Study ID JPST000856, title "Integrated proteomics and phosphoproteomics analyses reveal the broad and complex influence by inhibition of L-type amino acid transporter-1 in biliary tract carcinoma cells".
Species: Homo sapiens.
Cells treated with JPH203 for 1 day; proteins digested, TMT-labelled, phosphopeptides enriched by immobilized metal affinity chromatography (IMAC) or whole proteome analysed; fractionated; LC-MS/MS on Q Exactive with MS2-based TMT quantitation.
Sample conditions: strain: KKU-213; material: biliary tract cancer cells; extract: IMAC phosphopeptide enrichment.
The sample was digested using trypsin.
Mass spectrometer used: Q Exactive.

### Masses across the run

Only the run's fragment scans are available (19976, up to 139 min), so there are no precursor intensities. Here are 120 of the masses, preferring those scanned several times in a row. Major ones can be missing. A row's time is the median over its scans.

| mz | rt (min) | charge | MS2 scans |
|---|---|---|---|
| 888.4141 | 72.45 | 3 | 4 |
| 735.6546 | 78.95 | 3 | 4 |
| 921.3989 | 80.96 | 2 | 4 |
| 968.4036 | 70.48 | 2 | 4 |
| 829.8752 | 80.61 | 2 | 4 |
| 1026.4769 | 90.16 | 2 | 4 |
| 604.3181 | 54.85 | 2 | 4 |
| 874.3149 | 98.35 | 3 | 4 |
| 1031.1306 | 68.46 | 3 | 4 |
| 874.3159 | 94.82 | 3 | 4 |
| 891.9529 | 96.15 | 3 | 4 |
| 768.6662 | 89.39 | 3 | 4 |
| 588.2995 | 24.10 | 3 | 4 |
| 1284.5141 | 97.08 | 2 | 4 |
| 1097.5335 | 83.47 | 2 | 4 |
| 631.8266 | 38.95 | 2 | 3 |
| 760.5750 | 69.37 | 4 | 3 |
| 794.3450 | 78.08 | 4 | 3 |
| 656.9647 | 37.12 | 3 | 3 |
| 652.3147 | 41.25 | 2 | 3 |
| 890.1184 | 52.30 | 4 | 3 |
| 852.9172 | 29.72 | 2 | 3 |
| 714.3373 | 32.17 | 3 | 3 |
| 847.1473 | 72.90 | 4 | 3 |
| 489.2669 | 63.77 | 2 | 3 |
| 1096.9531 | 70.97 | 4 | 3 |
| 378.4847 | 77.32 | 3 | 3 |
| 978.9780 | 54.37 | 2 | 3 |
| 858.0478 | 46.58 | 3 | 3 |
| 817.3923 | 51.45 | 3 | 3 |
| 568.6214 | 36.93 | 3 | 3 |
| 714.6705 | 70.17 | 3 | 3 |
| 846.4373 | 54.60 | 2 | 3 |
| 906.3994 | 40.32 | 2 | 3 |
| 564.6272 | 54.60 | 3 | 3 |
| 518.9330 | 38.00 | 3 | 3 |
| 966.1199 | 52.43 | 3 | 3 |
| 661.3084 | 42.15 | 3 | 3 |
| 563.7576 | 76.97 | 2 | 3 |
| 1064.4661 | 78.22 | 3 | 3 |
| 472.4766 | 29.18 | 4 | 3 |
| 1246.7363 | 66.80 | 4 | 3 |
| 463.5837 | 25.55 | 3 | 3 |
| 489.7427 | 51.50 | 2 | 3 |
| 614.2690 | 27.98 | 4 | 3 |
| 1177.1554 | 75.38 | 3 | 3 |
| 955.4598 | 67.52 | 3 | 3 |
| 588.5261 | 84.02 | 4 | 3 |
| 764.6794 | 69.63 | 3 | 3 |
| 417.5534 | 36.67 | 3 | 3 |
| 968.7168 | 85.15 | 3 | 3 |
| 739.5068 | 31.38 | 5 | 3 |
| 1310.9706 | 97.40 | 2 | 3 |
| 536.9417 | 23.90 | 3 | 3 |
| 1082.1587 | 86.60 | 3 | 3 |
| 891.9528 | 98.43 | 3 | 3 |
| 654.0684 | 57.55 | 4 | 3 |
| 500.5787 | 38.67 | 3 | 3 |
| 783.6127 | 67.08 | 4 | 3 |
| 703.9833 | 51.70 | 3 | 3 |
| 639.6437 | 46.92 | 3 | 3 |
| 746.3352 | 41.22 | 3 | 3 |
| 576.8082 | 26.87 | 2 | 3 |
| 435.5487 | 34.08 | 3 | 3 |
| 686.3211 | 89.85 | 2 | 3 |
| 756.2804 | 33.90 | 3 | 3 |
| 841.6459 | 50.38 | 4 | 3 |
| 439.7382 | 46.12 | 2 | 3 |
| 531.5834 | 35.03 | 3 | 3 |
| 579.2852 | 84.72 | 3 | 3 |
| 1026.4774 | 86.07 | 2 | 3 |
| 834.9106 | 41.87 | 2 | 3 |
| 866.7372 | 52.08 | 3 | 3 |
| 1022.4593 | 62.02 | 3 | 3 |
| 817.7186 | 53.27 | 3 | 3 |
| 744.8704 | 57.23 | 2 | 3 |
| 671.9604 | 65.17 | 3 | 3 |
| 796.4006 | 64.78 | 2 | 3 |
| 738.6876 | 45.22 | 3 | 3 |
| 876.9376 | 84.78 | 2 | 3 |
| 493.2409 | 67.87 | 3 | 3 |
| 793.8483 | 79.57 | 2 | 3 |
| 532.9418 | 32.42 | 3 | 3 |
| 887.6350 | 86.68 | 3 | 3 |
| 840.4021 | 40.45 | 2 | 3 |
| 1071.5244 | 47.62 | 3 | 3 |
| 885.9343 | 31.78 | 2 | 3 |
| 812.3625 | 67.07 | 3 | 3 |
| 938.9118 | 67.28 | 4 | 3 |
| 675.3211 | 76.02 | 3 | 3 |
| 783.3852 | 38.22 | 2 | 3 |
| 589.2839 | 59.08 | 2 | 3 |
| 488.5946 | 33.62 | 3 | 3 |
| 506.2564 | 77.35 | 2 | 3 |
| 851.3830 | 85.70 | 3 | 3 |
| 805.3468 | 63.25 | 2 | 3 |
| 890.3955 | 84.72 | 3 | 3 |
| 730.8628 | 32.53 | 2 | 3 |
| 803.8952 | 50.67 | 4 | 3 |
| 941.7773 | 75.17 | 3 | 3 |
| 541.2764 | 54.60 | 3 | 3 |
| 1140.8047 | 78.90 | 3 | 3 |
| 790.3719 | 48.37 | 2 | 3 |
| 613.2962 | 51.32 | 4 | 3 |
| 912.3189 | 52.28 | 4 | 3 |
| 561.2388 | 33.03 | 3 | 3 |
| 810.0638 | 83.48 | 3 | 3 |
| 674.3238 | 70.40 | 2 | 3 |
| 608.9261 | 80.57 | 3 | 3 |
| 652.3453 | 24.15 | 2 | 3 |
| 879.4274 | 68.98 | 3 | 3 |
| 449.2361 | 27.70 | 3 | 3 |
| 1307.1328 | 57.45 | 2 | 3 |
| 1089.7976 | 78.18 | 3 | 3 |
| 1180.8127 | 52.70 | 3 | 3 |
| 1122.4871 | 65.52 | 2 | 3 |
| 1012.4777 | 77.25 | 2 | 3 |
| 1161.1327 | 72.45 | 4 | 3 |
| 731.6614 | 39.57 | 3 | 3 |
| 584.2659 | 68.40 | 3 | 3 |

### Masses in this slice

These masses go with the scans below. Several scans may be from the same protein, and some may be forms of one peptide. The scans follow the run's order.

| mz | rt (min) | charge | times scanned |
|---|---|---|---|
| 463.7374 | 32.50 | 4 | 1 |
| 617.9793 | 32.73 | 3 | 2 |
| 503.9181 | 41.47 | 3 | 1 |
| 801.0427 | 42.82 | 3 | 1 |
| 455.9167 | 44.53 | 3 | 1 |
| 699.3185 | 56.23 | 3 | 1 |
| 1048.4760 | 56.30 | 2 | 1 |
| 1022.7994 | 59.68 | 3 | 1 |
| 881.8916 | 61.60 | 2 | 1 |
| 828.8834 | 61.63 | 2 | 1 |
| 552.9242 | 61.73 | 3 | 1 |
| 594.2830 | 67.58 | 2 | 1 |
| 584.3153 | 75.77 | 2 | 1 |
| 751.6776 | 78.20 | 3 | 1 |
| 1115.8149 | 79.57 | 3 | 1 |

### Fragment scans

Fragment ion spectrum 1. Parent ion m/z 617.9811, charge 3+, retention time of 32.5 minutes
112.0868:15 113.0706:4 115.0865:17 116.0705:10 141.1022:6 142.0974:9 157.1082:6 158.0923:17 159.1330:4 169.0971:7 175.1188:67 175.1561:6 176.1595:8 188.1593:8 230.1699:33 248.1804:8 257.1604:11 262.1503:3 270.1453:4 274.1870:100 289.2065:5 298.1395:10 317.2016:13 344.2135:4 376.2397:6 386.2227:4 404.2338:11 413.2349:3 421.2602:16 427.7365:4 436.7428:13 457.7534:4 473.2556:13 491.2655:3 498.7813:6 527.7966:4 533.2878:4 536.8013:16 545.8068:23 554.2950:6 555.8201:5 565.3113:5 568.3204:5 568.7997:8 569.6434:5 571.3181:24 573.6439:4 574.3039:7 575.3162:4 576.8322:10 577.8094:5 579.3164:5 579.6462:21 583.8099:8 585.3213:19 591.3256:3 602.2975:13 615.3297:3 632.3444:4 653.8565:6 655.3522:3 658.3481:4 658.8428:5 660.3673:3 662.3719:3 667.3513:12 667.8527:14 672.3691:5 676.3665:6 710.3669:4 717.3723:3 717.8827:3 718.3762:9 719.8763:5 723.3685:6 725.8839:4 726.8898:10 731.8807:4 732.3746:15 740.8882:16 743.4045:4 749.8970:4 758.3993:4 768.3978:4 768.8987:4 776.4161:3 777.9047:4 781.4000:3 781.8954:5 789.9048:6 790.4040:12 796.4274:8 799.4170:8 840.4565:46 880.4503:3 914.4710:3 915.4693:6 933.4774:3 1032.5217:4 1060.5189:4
Explained peaks: 175.1188: y1; 274.1870: y2; 571.3181: y5; 672.3691: y6; 743.4045: y7; 840.4565: y8; 498.7813: y9^2+; 576.8322: y10^2+; 317.2016: b1; 404.2338: b2; 157.1082: y1-18; 158.0923: y1-17; 257.1604: y2-17; 554.2950: y5-17; 568.3204: y10-17^2+; 632.3444: y11-18^2+; 386.2227: b2-18; 473.2556: b3-98; 602.2975: b4-98; 758.3993: b5-98; 457.7534: b6-98^2+; 676.3665: b11-98^2+; 740.8882: b12-98^2+; 289.2065: a1; 376.2397: a2; 585.3213: parent-98^3+; 141.1022: internal PA-28; 169.0971: internal PA; 270.1453: internal PAT; 298.1395: internal PAE; 112.0868: imm. R-17; 230.1699: tag ion
Possible identities:
1. (tmt)-SSS(ph)ERRPATPAEVR, very likely, 95%

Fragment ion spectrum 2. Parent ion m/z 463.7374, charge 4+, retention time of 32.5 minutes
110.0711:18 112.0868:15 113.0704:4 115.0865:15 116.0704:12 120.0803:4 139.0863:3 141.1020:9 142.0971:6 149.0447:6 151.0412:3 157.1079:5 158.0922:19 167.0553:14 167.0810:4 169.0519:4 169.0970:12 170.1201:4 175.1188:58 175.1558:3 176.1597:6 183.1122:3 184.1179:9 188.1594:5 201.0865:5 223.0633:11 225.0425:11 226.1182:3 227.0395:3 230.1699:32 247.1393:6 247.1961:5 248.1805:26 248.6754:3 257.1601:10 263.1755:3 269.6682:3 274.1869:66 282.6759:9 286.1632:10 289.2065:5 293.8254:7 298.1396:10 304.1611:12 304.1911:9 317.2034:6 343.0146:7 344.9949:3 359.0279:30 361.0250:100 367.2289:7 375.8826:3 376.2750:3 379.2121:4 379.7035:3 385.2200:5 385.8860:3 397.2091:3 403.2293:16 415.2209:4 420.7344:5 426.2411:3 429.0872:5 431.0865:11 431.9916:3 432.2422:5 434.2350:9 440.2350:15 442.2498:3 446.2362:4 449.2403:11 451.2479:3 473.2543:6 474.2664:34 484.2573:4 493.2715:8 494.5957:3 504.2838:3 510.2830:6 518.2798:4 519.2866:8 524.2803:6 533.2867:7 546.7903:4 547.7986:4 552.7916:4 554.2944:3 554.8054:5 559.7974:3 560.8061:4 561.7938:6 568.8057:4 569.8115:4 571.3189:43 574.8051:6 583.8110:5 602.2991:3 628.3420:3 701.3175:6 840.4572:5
Same neutral mass as scan 1, in a different charge state and at about the same time. A modification may sit on another residue here, which would move the fragments between the two sites. Shared peaks include that scan's b1, y1, y2, y5 and y8.
Explained peaks: 175.1188: y1; 274.1869: y2; 403.2293: y3; 474.2664: y4; 571.3189: y5; 286.1632: y5^2+; 840.4572: y8; 420.7344: y8^2+; 317.2034: b1; 157.1079: y1-18; 158.0922: y1-17; 257.1601: y2-17; 385.2200: y3-18; 554.2944: y5-17; 473.2543: b3-98; 602.2991: b4-98; 379.7035: b5-98^2+; 289.2065: a1; 298.1396: internal PAE; 397.2091: internal PAEV; 442.2498: internal ERR; 112.0868: imm. R-17; 230.1699: tag ion
Possible identities:
1. (tmt)-SS(ph)SERRPATPAEVR, toss-up, 50%
2. (tmt)-SSS(ph)ERRPATPAEVR, long shot, 30%
3. (tmt)-S(ph)SSERRPATPAEVR, long shot, 15%

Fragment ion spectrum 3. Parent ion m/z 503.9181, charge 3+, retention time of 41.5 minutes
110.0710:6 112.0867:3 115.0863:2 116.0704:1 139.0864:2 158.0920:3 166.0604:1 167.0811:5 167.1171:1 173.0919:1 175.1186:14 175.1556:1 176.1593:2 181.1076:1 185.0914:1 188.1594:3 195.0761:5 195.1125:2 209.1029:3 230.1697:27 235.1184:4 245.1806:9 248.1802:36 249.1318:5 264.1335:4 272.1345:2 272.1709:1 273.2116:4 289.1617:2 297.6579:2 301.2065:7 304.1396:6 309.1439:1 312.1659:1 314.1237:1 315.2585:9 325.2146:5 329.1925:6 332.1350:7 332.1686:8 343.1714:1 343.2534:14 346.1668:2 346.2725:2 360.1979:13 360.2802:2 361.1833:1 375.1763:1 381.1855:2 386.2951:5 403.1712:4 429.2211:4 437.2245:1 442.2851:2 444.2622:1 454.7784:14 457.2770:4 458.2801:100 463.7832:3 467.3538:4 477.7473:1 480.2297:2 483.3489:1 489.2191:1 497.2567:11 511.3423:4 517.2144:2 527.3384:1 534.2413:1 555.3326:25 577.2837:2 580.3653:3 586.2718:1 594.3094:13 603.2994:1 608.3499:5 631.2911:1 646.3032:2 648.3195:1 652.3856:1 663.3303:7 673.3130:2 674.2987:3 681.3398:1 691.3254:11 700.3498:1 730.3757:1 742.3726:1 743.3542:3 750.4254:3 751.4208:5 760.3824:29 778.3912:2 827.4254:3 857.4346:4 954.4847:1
Explained peaks: 175.1186: y1; 289.1617: y2; 360.1979: y3; 497.2567: y4; 249.1318: y4^2+; 594.3094: y5; 297.6579: y5^2+; 343.2534: b1; 458.2801: b2; 555.3326: b3; 652.3856: b4; 158.0920: y1-17; 272.1345: y2-17; 343.1714: y3-17; 480.2297: y4-17; 577.2837: y5-17; 663.3303: y6-98; 332.1686: y6-98^2+; 760.3824: y7-98; 857.4346: y8-98; 429.2211: y8-98^2+; 954.4847: y9-98; 477.7473: y9-98^2+; 315.2585: a1; 527.3384: a3; 167.1171: internal PP-28; 181.1076: internal HA-28; 195.1125: internal PP; 209.1029: internal HA; 235.1184: internal PH; 110.0710: imm. H; 112.0867: imm. R-17; 230.1697: tag ion
Possible identities:
1. (tmt)-LDPPPS(ph)PHANR, near certain, 99%

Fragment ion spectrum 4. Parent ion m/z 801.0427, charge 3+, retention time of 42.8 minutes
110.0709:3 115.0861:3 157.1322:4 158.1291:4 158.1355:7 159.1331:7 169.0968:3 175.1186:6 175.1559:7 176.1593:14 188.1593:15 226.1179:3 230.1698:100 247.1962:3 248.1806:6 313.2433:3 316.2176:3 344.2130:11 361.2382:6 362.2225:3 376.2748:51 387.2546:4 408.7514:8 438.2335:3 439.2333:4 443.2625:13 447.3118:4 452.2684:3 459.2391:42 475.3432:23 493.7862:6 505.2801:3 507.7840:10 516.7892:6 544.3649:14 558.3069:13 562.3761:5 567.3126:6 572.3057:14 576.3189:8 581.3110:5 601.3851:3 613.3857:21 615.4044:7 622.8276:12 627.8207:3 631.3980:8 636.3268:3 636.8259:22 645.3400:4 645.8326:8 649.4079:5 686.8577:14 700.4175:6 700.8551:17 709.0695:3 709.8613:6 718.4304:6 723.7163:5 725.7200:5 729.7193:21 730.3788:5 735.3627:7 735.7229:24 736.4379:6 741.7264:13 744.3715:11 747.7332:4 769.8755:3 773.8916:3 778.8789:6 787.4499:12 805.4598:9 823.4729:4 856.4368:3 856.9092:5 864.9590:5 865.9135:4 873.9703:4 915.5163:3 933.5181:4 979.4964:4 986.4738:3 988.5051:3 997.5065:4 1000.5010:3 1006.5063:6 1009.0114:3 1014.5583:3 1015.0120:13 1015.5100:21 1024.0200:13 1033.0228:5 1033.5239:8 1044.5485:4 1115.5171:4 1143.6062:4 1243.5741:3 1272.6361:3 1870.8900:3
Explained peaks: 376.2748: y1; 475.3432: y2; 562.3761: y3; 649.4079: y4; 344.2130: b1; 459.2391: b2; 408.7514: b3^2+; 544.3649: y3-18; 631.3980: y4-18; 718.4304: y5-98; 805.4598: y6-98; 933.5181: y7-98; 443.2625: b4-98^2+; 1014.5583: b5-98; 507.7840: b5-98^2+; 1143.6062: b6-98; 572.3057: b6-98^2+; 1272.6361: b7-98; 636.8259: b7-98^2+; 700.8551: b8-98^2+; 744.3715: b9-98^2+; 316.2176: a1; 230.1698: tag ion
Possible identities:
1. (tmt)-NDK(tmt)S(ph)EEEQSS(ph)SSVK(tmt), toss-up, 50%
2. (tmt)-NDK(tmt)S(ph)EEEQS(ph)SSSVK(tmt), toss-up, 40%
3. (tmt)-NDK(tmt)S(ph)EEEQSSS(ph)SVK(tmt), long shot, 5%

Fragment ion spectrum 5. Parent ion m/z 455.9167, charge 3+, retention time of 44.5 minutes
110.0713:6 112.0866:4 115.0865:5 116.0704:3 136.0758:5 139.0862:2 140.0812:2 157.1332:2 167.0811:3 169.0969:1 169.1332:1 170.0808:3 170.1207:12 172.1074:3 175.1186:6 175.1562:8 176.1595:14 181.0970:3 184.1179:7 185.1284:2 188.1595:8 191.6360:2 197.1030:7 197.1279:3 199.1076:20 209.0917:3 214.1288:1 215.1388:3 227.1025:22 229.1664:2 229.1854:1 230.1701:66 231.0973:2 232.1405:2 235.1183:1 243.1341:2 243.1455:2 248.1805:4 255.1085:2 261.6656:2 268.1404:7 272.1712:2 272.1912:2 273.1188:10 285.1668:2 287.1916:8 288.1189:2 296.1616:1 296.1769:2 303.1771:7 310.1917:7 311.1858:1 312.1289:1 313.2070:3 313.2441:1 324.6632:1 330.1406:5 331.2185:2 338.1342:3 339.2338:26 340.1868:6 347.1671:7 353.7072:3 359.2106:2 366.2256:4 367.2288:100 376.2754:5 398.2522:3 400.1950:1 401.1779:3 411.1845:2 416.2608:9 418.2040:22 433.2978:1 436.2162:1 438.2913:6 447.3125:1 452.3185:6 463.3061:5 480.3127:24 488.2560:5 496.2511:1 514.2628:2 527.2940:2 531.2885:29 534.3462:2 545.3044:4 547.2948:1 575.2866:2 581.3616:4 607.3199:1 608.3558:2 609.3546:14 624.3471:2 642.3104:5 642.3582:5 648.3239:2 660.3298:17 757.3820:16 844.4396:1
Explained peaks: 347.1671: y3; 418.2040: y4; 531.2885: y5; 660.3298: y6; 757.3820: y7; 367.2288: b1; 184.1179: b1^2+; 480.3127: b2; 609.3546: b3; 353.7072: b4^2+; 273.1188: y2-17; 330.1406: y3-17; 400.1950: y4-18; 401.1779: y4-17; 514.2628: y5-17; 296.1769: b3-18^2+; 339.2338: a1; 452.3185: a2; 581.3616: a3; 157.1332: internal LA-28; 185.1284: internal LA; 199.1076: internal EP-28; 209.0917: internal EP-18; 214.1288: internal GR; 215.1388: internal IE-28; 227.1025: internal EP; 243.1341: internal IE; 285.1668: internal AGR; 340.1868: internal IEP; 398.2522: internal LAGR; 624.3471: internal PELAGR; 110.0713: imm. H; 112.0866: imm. R-17; 230.1701: tag ion
Possible identities:
1. (tmt)-HIEPELAGRD, near certain, 99%

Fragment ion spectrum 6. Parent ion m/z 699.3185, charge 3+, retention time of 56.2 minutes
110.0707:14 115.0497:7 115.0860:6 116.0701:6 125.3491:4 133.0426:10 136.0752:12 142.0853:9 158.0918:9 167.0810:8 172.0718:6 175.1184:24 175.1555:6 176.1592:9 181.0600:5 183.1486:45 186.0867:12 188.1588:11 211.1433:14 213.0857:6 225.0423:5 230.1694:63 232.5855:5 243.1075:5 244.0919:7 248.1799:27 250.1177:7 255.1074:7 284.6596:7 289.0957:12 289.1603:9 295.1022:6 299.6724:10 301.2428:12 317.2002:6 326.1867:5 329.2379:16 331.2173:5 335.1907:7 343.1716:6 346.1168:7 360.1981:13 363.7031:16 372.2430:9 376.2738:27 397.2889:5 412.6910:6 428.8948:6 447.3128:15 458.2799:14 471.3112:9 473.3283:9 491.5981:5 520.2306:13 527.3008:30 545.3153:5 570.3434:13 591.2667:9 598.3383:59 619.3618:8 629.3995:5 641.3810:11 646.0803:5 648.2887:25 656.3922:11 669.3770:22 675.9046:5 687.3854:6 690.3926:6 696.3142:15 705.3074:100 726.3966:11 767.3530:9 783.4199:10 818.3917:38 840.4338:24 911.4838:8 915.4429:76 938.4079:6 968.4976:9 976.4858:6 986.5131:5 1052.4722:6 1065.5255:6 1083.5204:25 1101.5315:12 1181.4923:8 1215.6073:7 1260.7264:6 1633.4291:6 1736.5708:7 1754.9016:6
Explained peaks: 175.1184: y1; 289.1603: y3; 360.1981: y4; 520.2306: y5; 591.2667: y6; 648.2887: y7; 705.3074: y8; 818.3917: y9; 915.4429: y10; 329.2379: b1; 458.2799: b2; 696.3142: b4; 767.3530: b5; 938.4079: b8; 1181.4923: b11; 158.0918: y1-17; 343.1716: y4-17; 527.3008: b3-98; 598.3383: b4-98; 669.3770: b5-98; 726.3966: b6-98; 783.4199: b7-98; 840.4338: b8-98; 911.4838: b9-98; 968.4976: b10-98; 1083.5204: b11-98; 301.2428: a1; 115.0497: internal GG; 172.0718: internal GGG; 183.1486: internal PL-28; 186.0867: internal AGG; 211.1433: internal PL; 213.0857: internal DP; 243.1075: internal AGGG; 244.0919: internal AGD; 289.0957: internal GAC(cam); 346.1168: internal GGAC(cam); 133.0426: imm. C(cam); 230.1694: tag ion
Possible identities:
1. (tmt)-VES(ph)AAGGGAGDPLGGAC(cam)AGGR, near certain, 99%

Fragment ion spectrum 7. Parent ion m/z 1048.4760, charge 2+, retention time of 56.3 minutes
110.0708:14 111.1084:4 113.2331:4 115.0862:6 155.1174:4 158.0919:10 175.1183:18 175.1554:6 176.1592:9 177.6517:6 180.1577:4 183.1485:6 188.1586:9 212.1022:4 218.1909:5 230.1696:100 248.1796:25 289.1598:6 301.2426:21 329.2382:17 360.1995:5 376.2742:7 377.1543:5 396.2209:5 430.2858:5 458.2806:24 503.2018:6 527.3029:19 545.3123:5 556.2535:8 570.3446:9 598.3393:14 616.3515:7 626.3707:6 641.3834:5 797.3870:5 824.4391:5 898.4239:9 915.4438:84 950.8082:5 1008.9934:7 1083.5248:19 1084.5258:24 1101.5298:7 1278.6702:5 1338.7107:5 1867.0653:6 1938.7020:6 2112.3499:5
The same neutral mass as scan 6, in a different charge state and at about the same time. Shared peaks include scan 6's b1, b2, y1, y3, y4 and y10.
Explained peaks: 175.1183: y1; 289.1598: y3; 360.1995: y4; 915.4438: y10; 329.2382: b1; 458.2806: b2; 158.0919: y1-17; 503.2018: y5-17; 898.4239: y10-17; 527.3029: b3-98; 598.3393: b4-98; 1083.5248: b11-98; 301.2426: a1; 430.2858: a2; 396.2209: internal PLGGA; 556.2535: internal PLGGAC(cam); 230.1696: tag ion; 1084.5258: b11-98 13C
Possible identities:
1. (tmt)-VES(ph)AAGGGAGDPLGGAC(cam)AGGR, very likely, 90%

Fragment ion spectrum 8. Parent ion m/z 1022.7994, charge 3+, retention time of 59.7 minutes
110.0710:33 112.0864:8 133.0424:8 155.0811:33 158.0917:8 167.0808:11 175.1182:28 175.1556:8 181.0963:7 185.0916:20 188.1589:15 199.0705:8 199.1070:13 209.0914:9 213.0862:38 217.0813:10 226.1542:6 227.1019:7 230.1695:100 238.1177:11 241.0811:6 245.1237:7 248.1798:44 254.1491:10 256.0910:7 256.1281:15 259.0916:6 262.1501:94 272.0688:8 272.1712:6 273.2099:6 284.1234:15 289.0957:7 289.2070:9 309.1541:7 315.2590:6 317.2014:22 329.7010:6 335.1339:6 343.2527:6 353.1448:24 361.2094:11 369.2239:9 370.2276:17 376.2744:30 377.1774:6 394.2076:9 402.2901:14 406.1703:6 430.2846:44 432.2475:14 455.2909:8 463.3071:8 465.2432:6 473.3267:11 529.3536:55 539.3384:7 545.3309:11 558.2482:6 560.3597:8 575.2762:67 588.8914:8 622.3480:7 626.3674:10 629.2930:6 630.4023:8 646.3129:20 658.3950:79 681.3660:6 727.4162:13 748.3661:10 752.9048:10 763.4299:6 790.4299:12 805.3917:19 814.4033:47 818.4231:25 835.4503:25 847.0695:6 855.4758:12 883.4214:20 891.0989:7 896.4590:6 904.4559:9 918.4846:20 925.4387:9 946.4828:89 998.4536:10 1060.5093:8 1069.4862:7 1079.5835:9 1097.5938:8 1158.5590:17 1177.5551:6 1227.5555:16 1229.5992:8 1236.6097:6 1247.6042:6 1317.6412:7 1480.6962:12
Explained peaks: 175.1182: y1; 262.1501: y2; 377.1774: y3; 575.2762: y5; 646.3129: y6; 814.4033: y8; 317.2014: b1; 430.2846: b2; 529.3536: b3; 658.3950: b4; 818.4231: b5; 946.4828: b6; 1158.5590: b8; 1229.5992: b9; 158.0917: y1-17; 245.1237: y2-17; 558.2482: y5-17; 629.2930: y6-17; 883.4214: y9-98; 998.4536: y10-98; 1069.4862: y11-98; 1227.5555: y13-98; 1480.6962: y16-98; 289.2070: a1; 402.2901: a2; 630.4023: a4; 790.4299: a5; 918.4846: a6; 155.0811: internal PG; 181.0963: internal TP-18; 185.0916: internal PD-28; 199.0705: internal TD-18; 199.1070: internal TP; 213.0862: internal PD; 217.0813: internal TD; 238.1177: internal TPG-18; 254.1491: internal PGV; 256.1281: internal TPG; 284.1234: internal PDA; 289.0957: internal C(cam)Q; 112.0864: imm. R-17; 133.0424: imm. C(cam); 230.1695: tag ion
Possible identities:
1. (tmt)-SIVEC(cam)QPDASATPGVGTADS(ph)PAAPTDSR, near certain, 99%

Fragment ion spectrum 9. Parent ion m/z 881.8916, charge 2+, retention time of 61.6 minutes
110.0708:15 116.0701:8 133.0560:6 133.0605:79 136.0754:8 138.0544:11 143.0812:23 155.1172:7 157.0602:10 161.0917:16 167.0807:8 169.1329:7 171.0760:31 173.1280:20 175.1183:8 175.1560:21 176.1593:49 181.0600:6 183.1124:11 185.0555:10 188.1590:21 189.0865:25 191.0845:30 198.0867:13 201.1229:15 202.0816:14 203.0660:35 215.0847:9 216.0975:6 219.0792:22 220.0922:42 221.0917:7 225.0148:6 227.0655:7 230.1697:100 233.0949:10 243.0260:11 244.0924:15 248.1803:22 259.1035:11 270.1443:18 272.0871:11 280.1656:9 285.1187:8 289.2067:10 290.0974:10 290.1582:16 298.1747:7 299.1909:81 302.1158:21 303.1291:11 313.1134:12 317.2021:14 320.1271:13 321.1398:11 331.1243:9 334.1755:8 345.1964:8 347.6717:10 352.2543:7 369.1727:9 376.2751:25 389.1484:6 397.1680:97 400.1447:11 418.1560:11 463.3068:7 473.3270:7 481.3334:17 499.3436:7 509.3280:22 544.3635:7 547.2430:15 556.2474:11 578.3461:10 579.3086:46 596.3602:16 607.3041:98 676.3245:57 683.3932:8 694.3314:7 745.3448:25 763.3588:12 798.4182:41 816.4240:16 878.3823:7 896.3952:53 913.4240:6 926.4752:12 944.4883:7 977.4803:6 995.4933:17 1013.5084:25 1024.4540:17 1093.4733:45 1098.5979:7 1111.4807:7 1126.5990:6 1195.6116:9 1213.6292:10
Explained peaks: 133.0605: y1; 220.0922: y2; 321.1398: y3; 397.1680: b1; 607.3041: b3; 694.3314: b4; 896.3952: b6; 1024.4540: b7; 1111.4807: b8; 202.0816: y2-18; 203.0660: y2-17; 303.1291: y3-18; 509.3280: b3-98; 596.3602: b4-98; 676.3245: b4-18; 683.3932: b5-98; 763.3588: b5-18; 798.4182: b6-98; 878.3823: b6-18; 926.4752: b7-98; 1013.5084: b8-98; 1093.4733: b8-18; 1126.5990: b9-98; 1213.6292: b10-98; 369.1727: a1; 579.3086: a3; 161.0917: internal TS-28; 171.0760: internal TS-18; 173.1280: internal IS-28; 183.1124: internal IS-18; 189.0865: internal TS; 191.0845: internal SM-28; 198.0867: internal QS-18; 201.1229: internal IS; 215.0847: internal MT-18; 216.0975: internal QS; 219.0792: internal SM; 233.0949: internal MT; 244.0924: internal DQ; 272.0871: internal SSD-18; 280.1656: internal PIS-18; 290.0974: internal SSD; 298.1747: internal PIS; 302.1158: internal SMT-18; 313.1134: internal SDQ-18; 320.1271: internal SMT; 331.1243: internal SDQ; 418.1560: internal SSDQ; 230.1697: tag ion
Possible identities:
1. (tmt)-S(ph)PISSDQSLSMTSN, near certain, 99%

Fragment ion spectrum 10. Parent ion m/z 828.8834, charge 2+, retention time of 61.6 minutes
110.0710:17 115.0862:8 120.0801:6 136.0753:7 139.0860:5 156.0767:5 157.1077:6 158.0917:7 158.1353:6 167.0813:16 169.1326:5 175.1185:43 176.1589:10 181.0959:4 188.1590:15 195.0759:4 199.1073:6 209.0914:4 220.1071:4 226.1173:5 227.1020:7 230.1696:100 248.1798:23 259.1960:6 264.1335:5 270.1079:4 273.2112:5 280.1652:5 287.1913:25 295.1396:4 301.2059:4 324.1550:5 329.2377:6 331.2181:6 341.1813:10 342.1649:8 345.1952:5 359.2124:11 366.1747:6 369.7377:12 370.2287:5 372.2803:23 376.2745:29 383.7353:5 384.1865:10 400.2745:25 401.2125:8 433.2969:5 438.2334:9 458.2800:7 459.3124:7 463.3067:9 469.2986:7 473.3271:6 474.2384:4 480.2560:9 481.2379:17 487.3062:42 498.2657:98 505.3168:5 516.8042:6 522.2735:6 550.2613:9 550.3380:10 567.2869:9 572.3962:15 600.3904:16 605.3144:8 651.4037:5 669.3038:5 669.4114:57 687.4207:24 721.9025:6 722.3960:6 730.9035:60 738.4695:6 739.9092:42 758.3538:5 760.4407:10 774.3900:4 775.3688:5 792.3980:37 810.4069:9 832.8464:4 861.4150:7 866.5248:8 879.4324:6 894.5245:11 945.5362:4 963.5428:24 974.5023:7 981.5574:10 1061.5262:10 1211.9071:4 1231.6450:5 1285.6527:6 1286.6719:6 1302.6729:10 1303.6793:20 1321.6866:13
Explained peaks: 175.1185: y1; 401.2125: y3; 498.2657: y4; 287.1913: b1; 400.2745: b2; 487.3062: b3; 600.3904: b4; 157.1077: y1-18; 158.0917: y1-17; 384.1865: y3-17; 480.2560: y4-18; 481.2379: y4-17; 567.2869: y5-98; 792.3980: y7-98; 469.2986: b3-18; 669.4114: b5-98; 894.5245: b7-98; 1061.5262: b8-98; 259.1960: a1; 372.2803: a2; 459.3124: a3; 572.3962: a4; 324.1550: internal PPE; 230.1696: tag ion
Possible identities:
1. (tmt)-GLSLS(ph)PQS(ph)PPER, near certain, 99%

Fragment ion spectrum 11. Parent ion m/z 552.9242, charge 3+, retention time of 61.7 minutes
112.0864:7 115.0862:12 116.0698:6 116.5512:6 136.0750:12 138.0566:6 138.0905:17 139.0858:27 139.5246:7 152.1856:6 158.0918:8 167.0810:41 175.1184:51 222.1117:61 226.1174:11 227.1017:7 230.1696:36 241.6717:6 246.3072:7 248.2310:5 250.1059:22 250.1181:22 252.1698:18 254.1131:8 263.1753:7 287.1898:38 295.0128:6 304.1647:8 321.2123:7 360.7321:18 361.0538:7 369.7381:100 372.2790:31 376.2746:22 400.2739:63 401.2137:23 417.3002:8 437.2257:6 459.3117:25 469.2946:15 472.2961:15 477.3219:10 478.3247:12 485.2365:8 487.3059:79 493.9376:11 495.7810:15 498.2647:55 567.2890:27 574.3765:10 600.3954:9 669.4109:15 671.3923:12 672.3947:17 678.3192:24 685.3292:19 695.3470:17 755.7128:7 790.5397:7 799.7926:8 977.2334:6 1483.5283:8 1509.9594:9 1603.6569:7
Same neutral mass as scan 10, in a different charge state and at about the same time. Recurring here: scan 10's b1, b2, b3, b4, y1, y3 and y4.
Explained peaks: 175.1184: y1; 304.1647: y2; 401.2137: y3; 498.2647: y4; 287.1898: b1; 400.2739: b2; 487.3059: b3; 600.3954: b4; 158.0918: y1-17; 567.2890: y5-98; 695.3470: y6-98; 469.2946: b3-18; 669.4109: b5-98; 372.2790: a2; 459.3117: a3; 112.0864: imm. R-17; 230.1696: tag ion
Possible identities:
1. (tmt)-GLSLS(ph)PQS(ph)PPER, near certain, 99%

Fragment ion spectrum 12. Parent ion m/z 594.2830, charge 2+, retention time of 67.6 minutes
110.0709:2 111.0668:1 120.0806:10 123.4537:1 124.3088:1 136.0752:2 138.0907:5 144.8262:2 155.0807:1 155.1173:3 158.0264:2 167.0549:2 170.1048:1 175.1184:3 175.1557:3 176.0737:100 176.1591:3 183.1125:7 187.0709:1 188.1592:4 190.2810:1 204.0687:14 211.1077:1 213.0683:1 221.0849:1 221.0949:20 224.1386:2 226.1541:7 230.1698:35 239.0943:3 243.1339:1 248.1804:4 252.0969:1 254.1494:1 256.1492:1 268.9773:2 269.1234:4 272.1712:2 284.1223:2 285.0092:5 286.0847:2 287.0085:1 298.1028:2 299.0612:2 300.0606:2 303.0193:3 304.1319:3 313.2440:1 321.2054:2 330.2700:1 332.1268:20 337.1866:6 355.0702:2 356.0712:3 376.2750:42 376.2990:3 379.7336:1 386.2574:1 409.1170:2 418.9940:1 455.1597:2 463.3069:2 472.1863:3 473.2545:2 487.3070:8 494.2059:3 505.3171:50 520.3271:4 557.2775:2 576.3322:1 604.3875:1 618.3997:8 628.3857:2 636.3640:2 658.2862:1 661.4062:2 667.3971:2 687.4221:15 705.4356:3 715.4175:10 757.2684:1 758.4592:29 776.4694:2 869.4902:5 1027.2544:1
Explained peaks: 376.2750: y1; 505.3171: y2; 705.4356: y4; 355.0702: b2; 487.3070: y2-18; 687.4221: y4-18; 230.1698: tag ion
Possible identities:
1. (ac)-MT(ph)QVTEK(tmt), toss-up, 45%
2. another sequence or form, toss-up, 55%

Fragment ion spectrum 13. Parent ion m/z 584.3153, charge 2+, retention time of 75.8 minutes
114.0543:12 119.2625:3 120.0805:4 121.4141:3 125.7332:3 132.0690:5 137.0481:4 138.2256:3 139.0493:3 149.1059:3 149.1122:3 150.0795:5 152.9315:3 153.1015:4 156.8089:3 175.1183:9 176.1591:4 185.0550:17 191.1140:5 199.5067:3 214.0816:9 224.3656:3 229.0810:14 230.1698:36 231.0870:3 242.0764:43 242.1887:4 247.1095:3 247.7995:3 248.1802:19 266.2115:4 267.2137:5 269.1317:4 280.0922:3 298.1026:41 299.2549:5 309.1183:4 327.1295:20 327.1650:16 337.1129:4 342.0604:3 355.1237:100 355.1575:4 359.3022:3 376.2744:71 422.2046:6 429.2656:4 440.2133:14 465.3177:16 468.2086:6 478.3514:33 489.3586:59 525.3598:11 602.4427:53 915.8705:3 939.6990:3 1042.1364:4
Explained peaks: 376.2744: y1; 489.3586: y2; 602.4427: y3; 114.0543: b1; 229.0810: b2; 298.1026: b3-98; 355.1237: b4-98; 468.2086: b5-98; 230.1698: tag ion
Possible identities:
1. (ac)-ADS(ph)GLLLK(tmt), near certain, 99%

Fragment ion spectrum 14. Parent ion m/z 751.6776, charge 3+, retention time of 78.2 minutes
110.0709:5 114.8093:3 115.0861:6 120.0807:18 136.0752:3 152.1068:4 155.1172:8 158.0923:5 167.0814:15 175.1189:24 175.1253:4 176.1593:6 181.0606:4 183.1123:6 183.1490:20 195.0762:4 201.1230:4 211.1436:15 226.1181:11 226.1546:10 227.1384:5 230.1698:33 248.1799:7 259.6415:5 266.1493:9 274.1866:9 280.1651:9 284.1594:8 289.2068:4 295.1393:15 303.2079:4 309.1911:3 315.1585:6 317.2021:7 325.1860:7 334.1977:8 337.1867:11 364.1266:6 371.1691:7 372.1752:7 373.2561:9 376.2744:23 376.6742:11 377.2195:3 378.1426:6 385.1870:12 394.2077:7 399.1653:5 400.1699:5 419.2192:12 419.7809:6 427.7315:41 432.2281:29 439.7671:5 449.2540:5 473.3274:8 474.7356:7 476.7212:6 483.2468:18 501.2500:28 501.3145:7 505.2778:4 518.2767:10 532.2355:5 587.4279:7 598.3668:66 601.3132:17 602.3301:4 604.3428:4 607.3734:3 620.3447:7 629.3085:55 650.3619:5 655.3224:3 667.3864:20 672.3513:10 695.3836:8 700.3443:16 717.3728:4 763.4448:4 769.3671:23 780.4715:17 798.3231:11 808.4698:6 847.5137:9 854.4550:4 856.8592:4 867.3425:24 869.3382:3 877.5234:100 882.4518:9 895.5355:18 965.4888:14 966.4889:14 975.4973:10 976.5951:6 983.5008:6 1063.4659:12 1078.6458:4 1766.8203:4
Explained peaks: 175.1189: y1; 274.1866: y2; 373.2561: y3; 501.3145: y4; 598.3668: y5; 975.4973: y8; 317.2021: b1; 432.2281: b2; 798.3231: b5; 158.0923: y1-17; 667.3864: y6-98; 334.1977: y6-98^2+; 780.4715: y7-98; 877.5234: y8-98; 976.5951: y9-98; 501.2500: b3-98; 629.3085: b4-98; 700.3443: b5-98; 867.3425: b6-98; 289.2068: a1; 325.1860: internal PQV; 378.1426: internal PLS(ph); 230.1698: tag ion
Possible identities:
1. (tmt)-SDS(ph)QAS(ph)LTVPLS(ph)PQVVR, likely, 80%
2. (tmt)-SDS(ph)QASLT(ph)VPLS(ph)PQVVR, long shot, 20%

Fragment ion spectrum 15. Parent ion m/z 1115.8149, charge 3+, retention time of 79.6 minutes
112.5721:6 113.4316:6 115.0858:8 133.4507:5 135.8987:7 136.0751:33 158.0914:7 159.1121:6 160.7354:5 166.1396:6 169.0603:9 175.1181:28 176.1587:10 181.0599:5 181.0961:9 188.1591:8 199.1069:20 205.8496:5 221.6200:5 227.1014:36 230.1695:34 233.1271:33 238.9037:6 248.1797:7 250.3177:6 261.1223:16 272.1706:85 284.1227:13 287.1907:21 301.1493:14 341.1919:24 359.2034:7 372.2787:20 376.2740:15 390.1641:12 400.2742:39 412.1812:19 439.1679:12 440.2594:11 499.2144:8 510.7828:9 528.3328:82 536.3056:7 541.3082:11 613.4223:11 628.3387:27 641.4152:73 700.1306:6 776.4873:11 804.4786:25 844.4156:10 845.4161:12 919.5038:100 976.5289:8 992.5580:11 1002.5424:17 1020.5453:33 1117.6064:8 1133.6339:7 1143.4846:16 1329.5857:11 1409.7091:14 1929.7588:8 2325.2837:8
Explained peaks: 175.1181: y1; 272.1706: y2; 439.1679: y3; 287.1907: b1; 400.2742: b2; 528.3328: b3; 641.4152: b4; 804.4786: b5; 919.5038: b6; 1020.5453: b7; 1117.6064: b8; 1409.7091: b10; 158.0914: y1-17; 341.1919: y3-98; 440.2594: y4-98; 541.3082: y5-98; 628.3387: y6-98; 844.4156: y8-98; 1002.5424: b7-18; 372.2787: a2; 613.4223: a4; 776.4873: a5; 992.5580: a7; 181.0961: internal TP-18; 199.1069: internal TP; 227.1014: internal EP; 233.1271: internal PY-28; 261.1223: internal PY; 284.1227: internal PEG; 390.1641: internal PYE; 412.1812: internal PEGQ; 499.2144: internal PEGQS; 136.0751: imm. Y; 230.1695: tag ion
Possible identities:
1. (tmt)-GIQLYDTPYEPEGQSVDS(ph)DSESTVS(ph)PR, very likely, 85%
2. (tmt)-GIQLYDTPYEPEGQS(ph)VDSDSESTVS(ph)PR, long shot, 10%

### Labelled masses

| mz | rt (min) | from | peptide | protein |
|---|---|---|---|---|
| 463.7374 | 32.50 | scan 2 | (tmt)-SS(ph)SERRPATPAEVR (site uncertain) | SHB |
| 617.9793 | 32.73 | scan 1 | (tmt)-SSS(ph)ERRPATPAEVR | SHB |
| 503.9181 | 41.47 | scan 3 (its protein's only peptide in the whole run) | (tmt)-LDPPPS(ph)PHANR | AGAP1 (rests on one peptide) |
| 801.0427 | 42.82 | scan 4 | (tmt)-NDK(tmt)S(ph)EEEQSS(ph)SSVK(tmt) (site uncertain) | HNRNPC |
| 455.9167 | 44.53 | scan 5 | (tmt)-HIEPELAGRD | CCZ1 |
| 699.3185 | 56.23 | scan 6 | (tmt)-VES(ph)AAGGGAGDPLGGAC(cam)AGGR | SHB |
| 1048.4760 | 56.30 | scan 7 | (tmt)-VES(ph)AAGGGAGDPLGGAC(cam)AGGR | SHB |
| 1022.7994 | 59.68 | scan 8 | (tmt)-SIVEC(cam)QPDASATPGVGTADS(ph)PAAPTDSR | TICRR |
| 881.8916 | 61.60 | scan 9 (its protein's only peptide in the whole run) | (tmt)-S(ph)PISSDQSLSMTSN | MED1 (rests on one peptide) |
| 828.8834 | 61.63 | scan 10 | (tmt)-GLSLS(ph)PQS(ph)PPER | TICRR |
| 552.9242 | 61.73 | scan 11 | (tmt)-GLSLS(ph)PQS(ph)PPER | TICRR |
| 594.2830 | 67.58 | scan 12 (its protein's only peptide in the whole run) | (ac)-MT(ph)QVTEK(tmt) (only a guess) | MUCL3, if the peptide is right (rests on one peptide) |
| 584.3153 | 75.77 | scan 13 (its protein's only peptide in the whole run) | (ac)-ADS(ph)GLLLK(tmt) | NOL9 (rests on one peptide) |
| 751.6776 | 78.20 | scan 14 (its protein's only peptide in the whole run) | (tmt)-SDS(ph)QAS(ph)LTVPLS(ph)PQVVR (site uncertain) | SMCR8 (rests on one peptide) |
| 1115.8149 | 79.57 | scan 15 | (tmt)-GIQLYDTPYEPEGQSVDS(ph)DSESTVS(ph)PR (site uncertain) | SHB |

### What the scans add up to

- Scans 1, 2, 6, 7 and 15: 3 peptides of SH2 domain-containing adapter protein B (SHB, Q15464). These scans cover residues 164-177, 188-208 and 293-319 of its 509 residues.
- Scans 8, 10 and 11: 2 peptides of Treslin (TICRR, Q7Z2Z1). These scans cover residues 1394-1421 and 1426-1437 of its 1910 residues.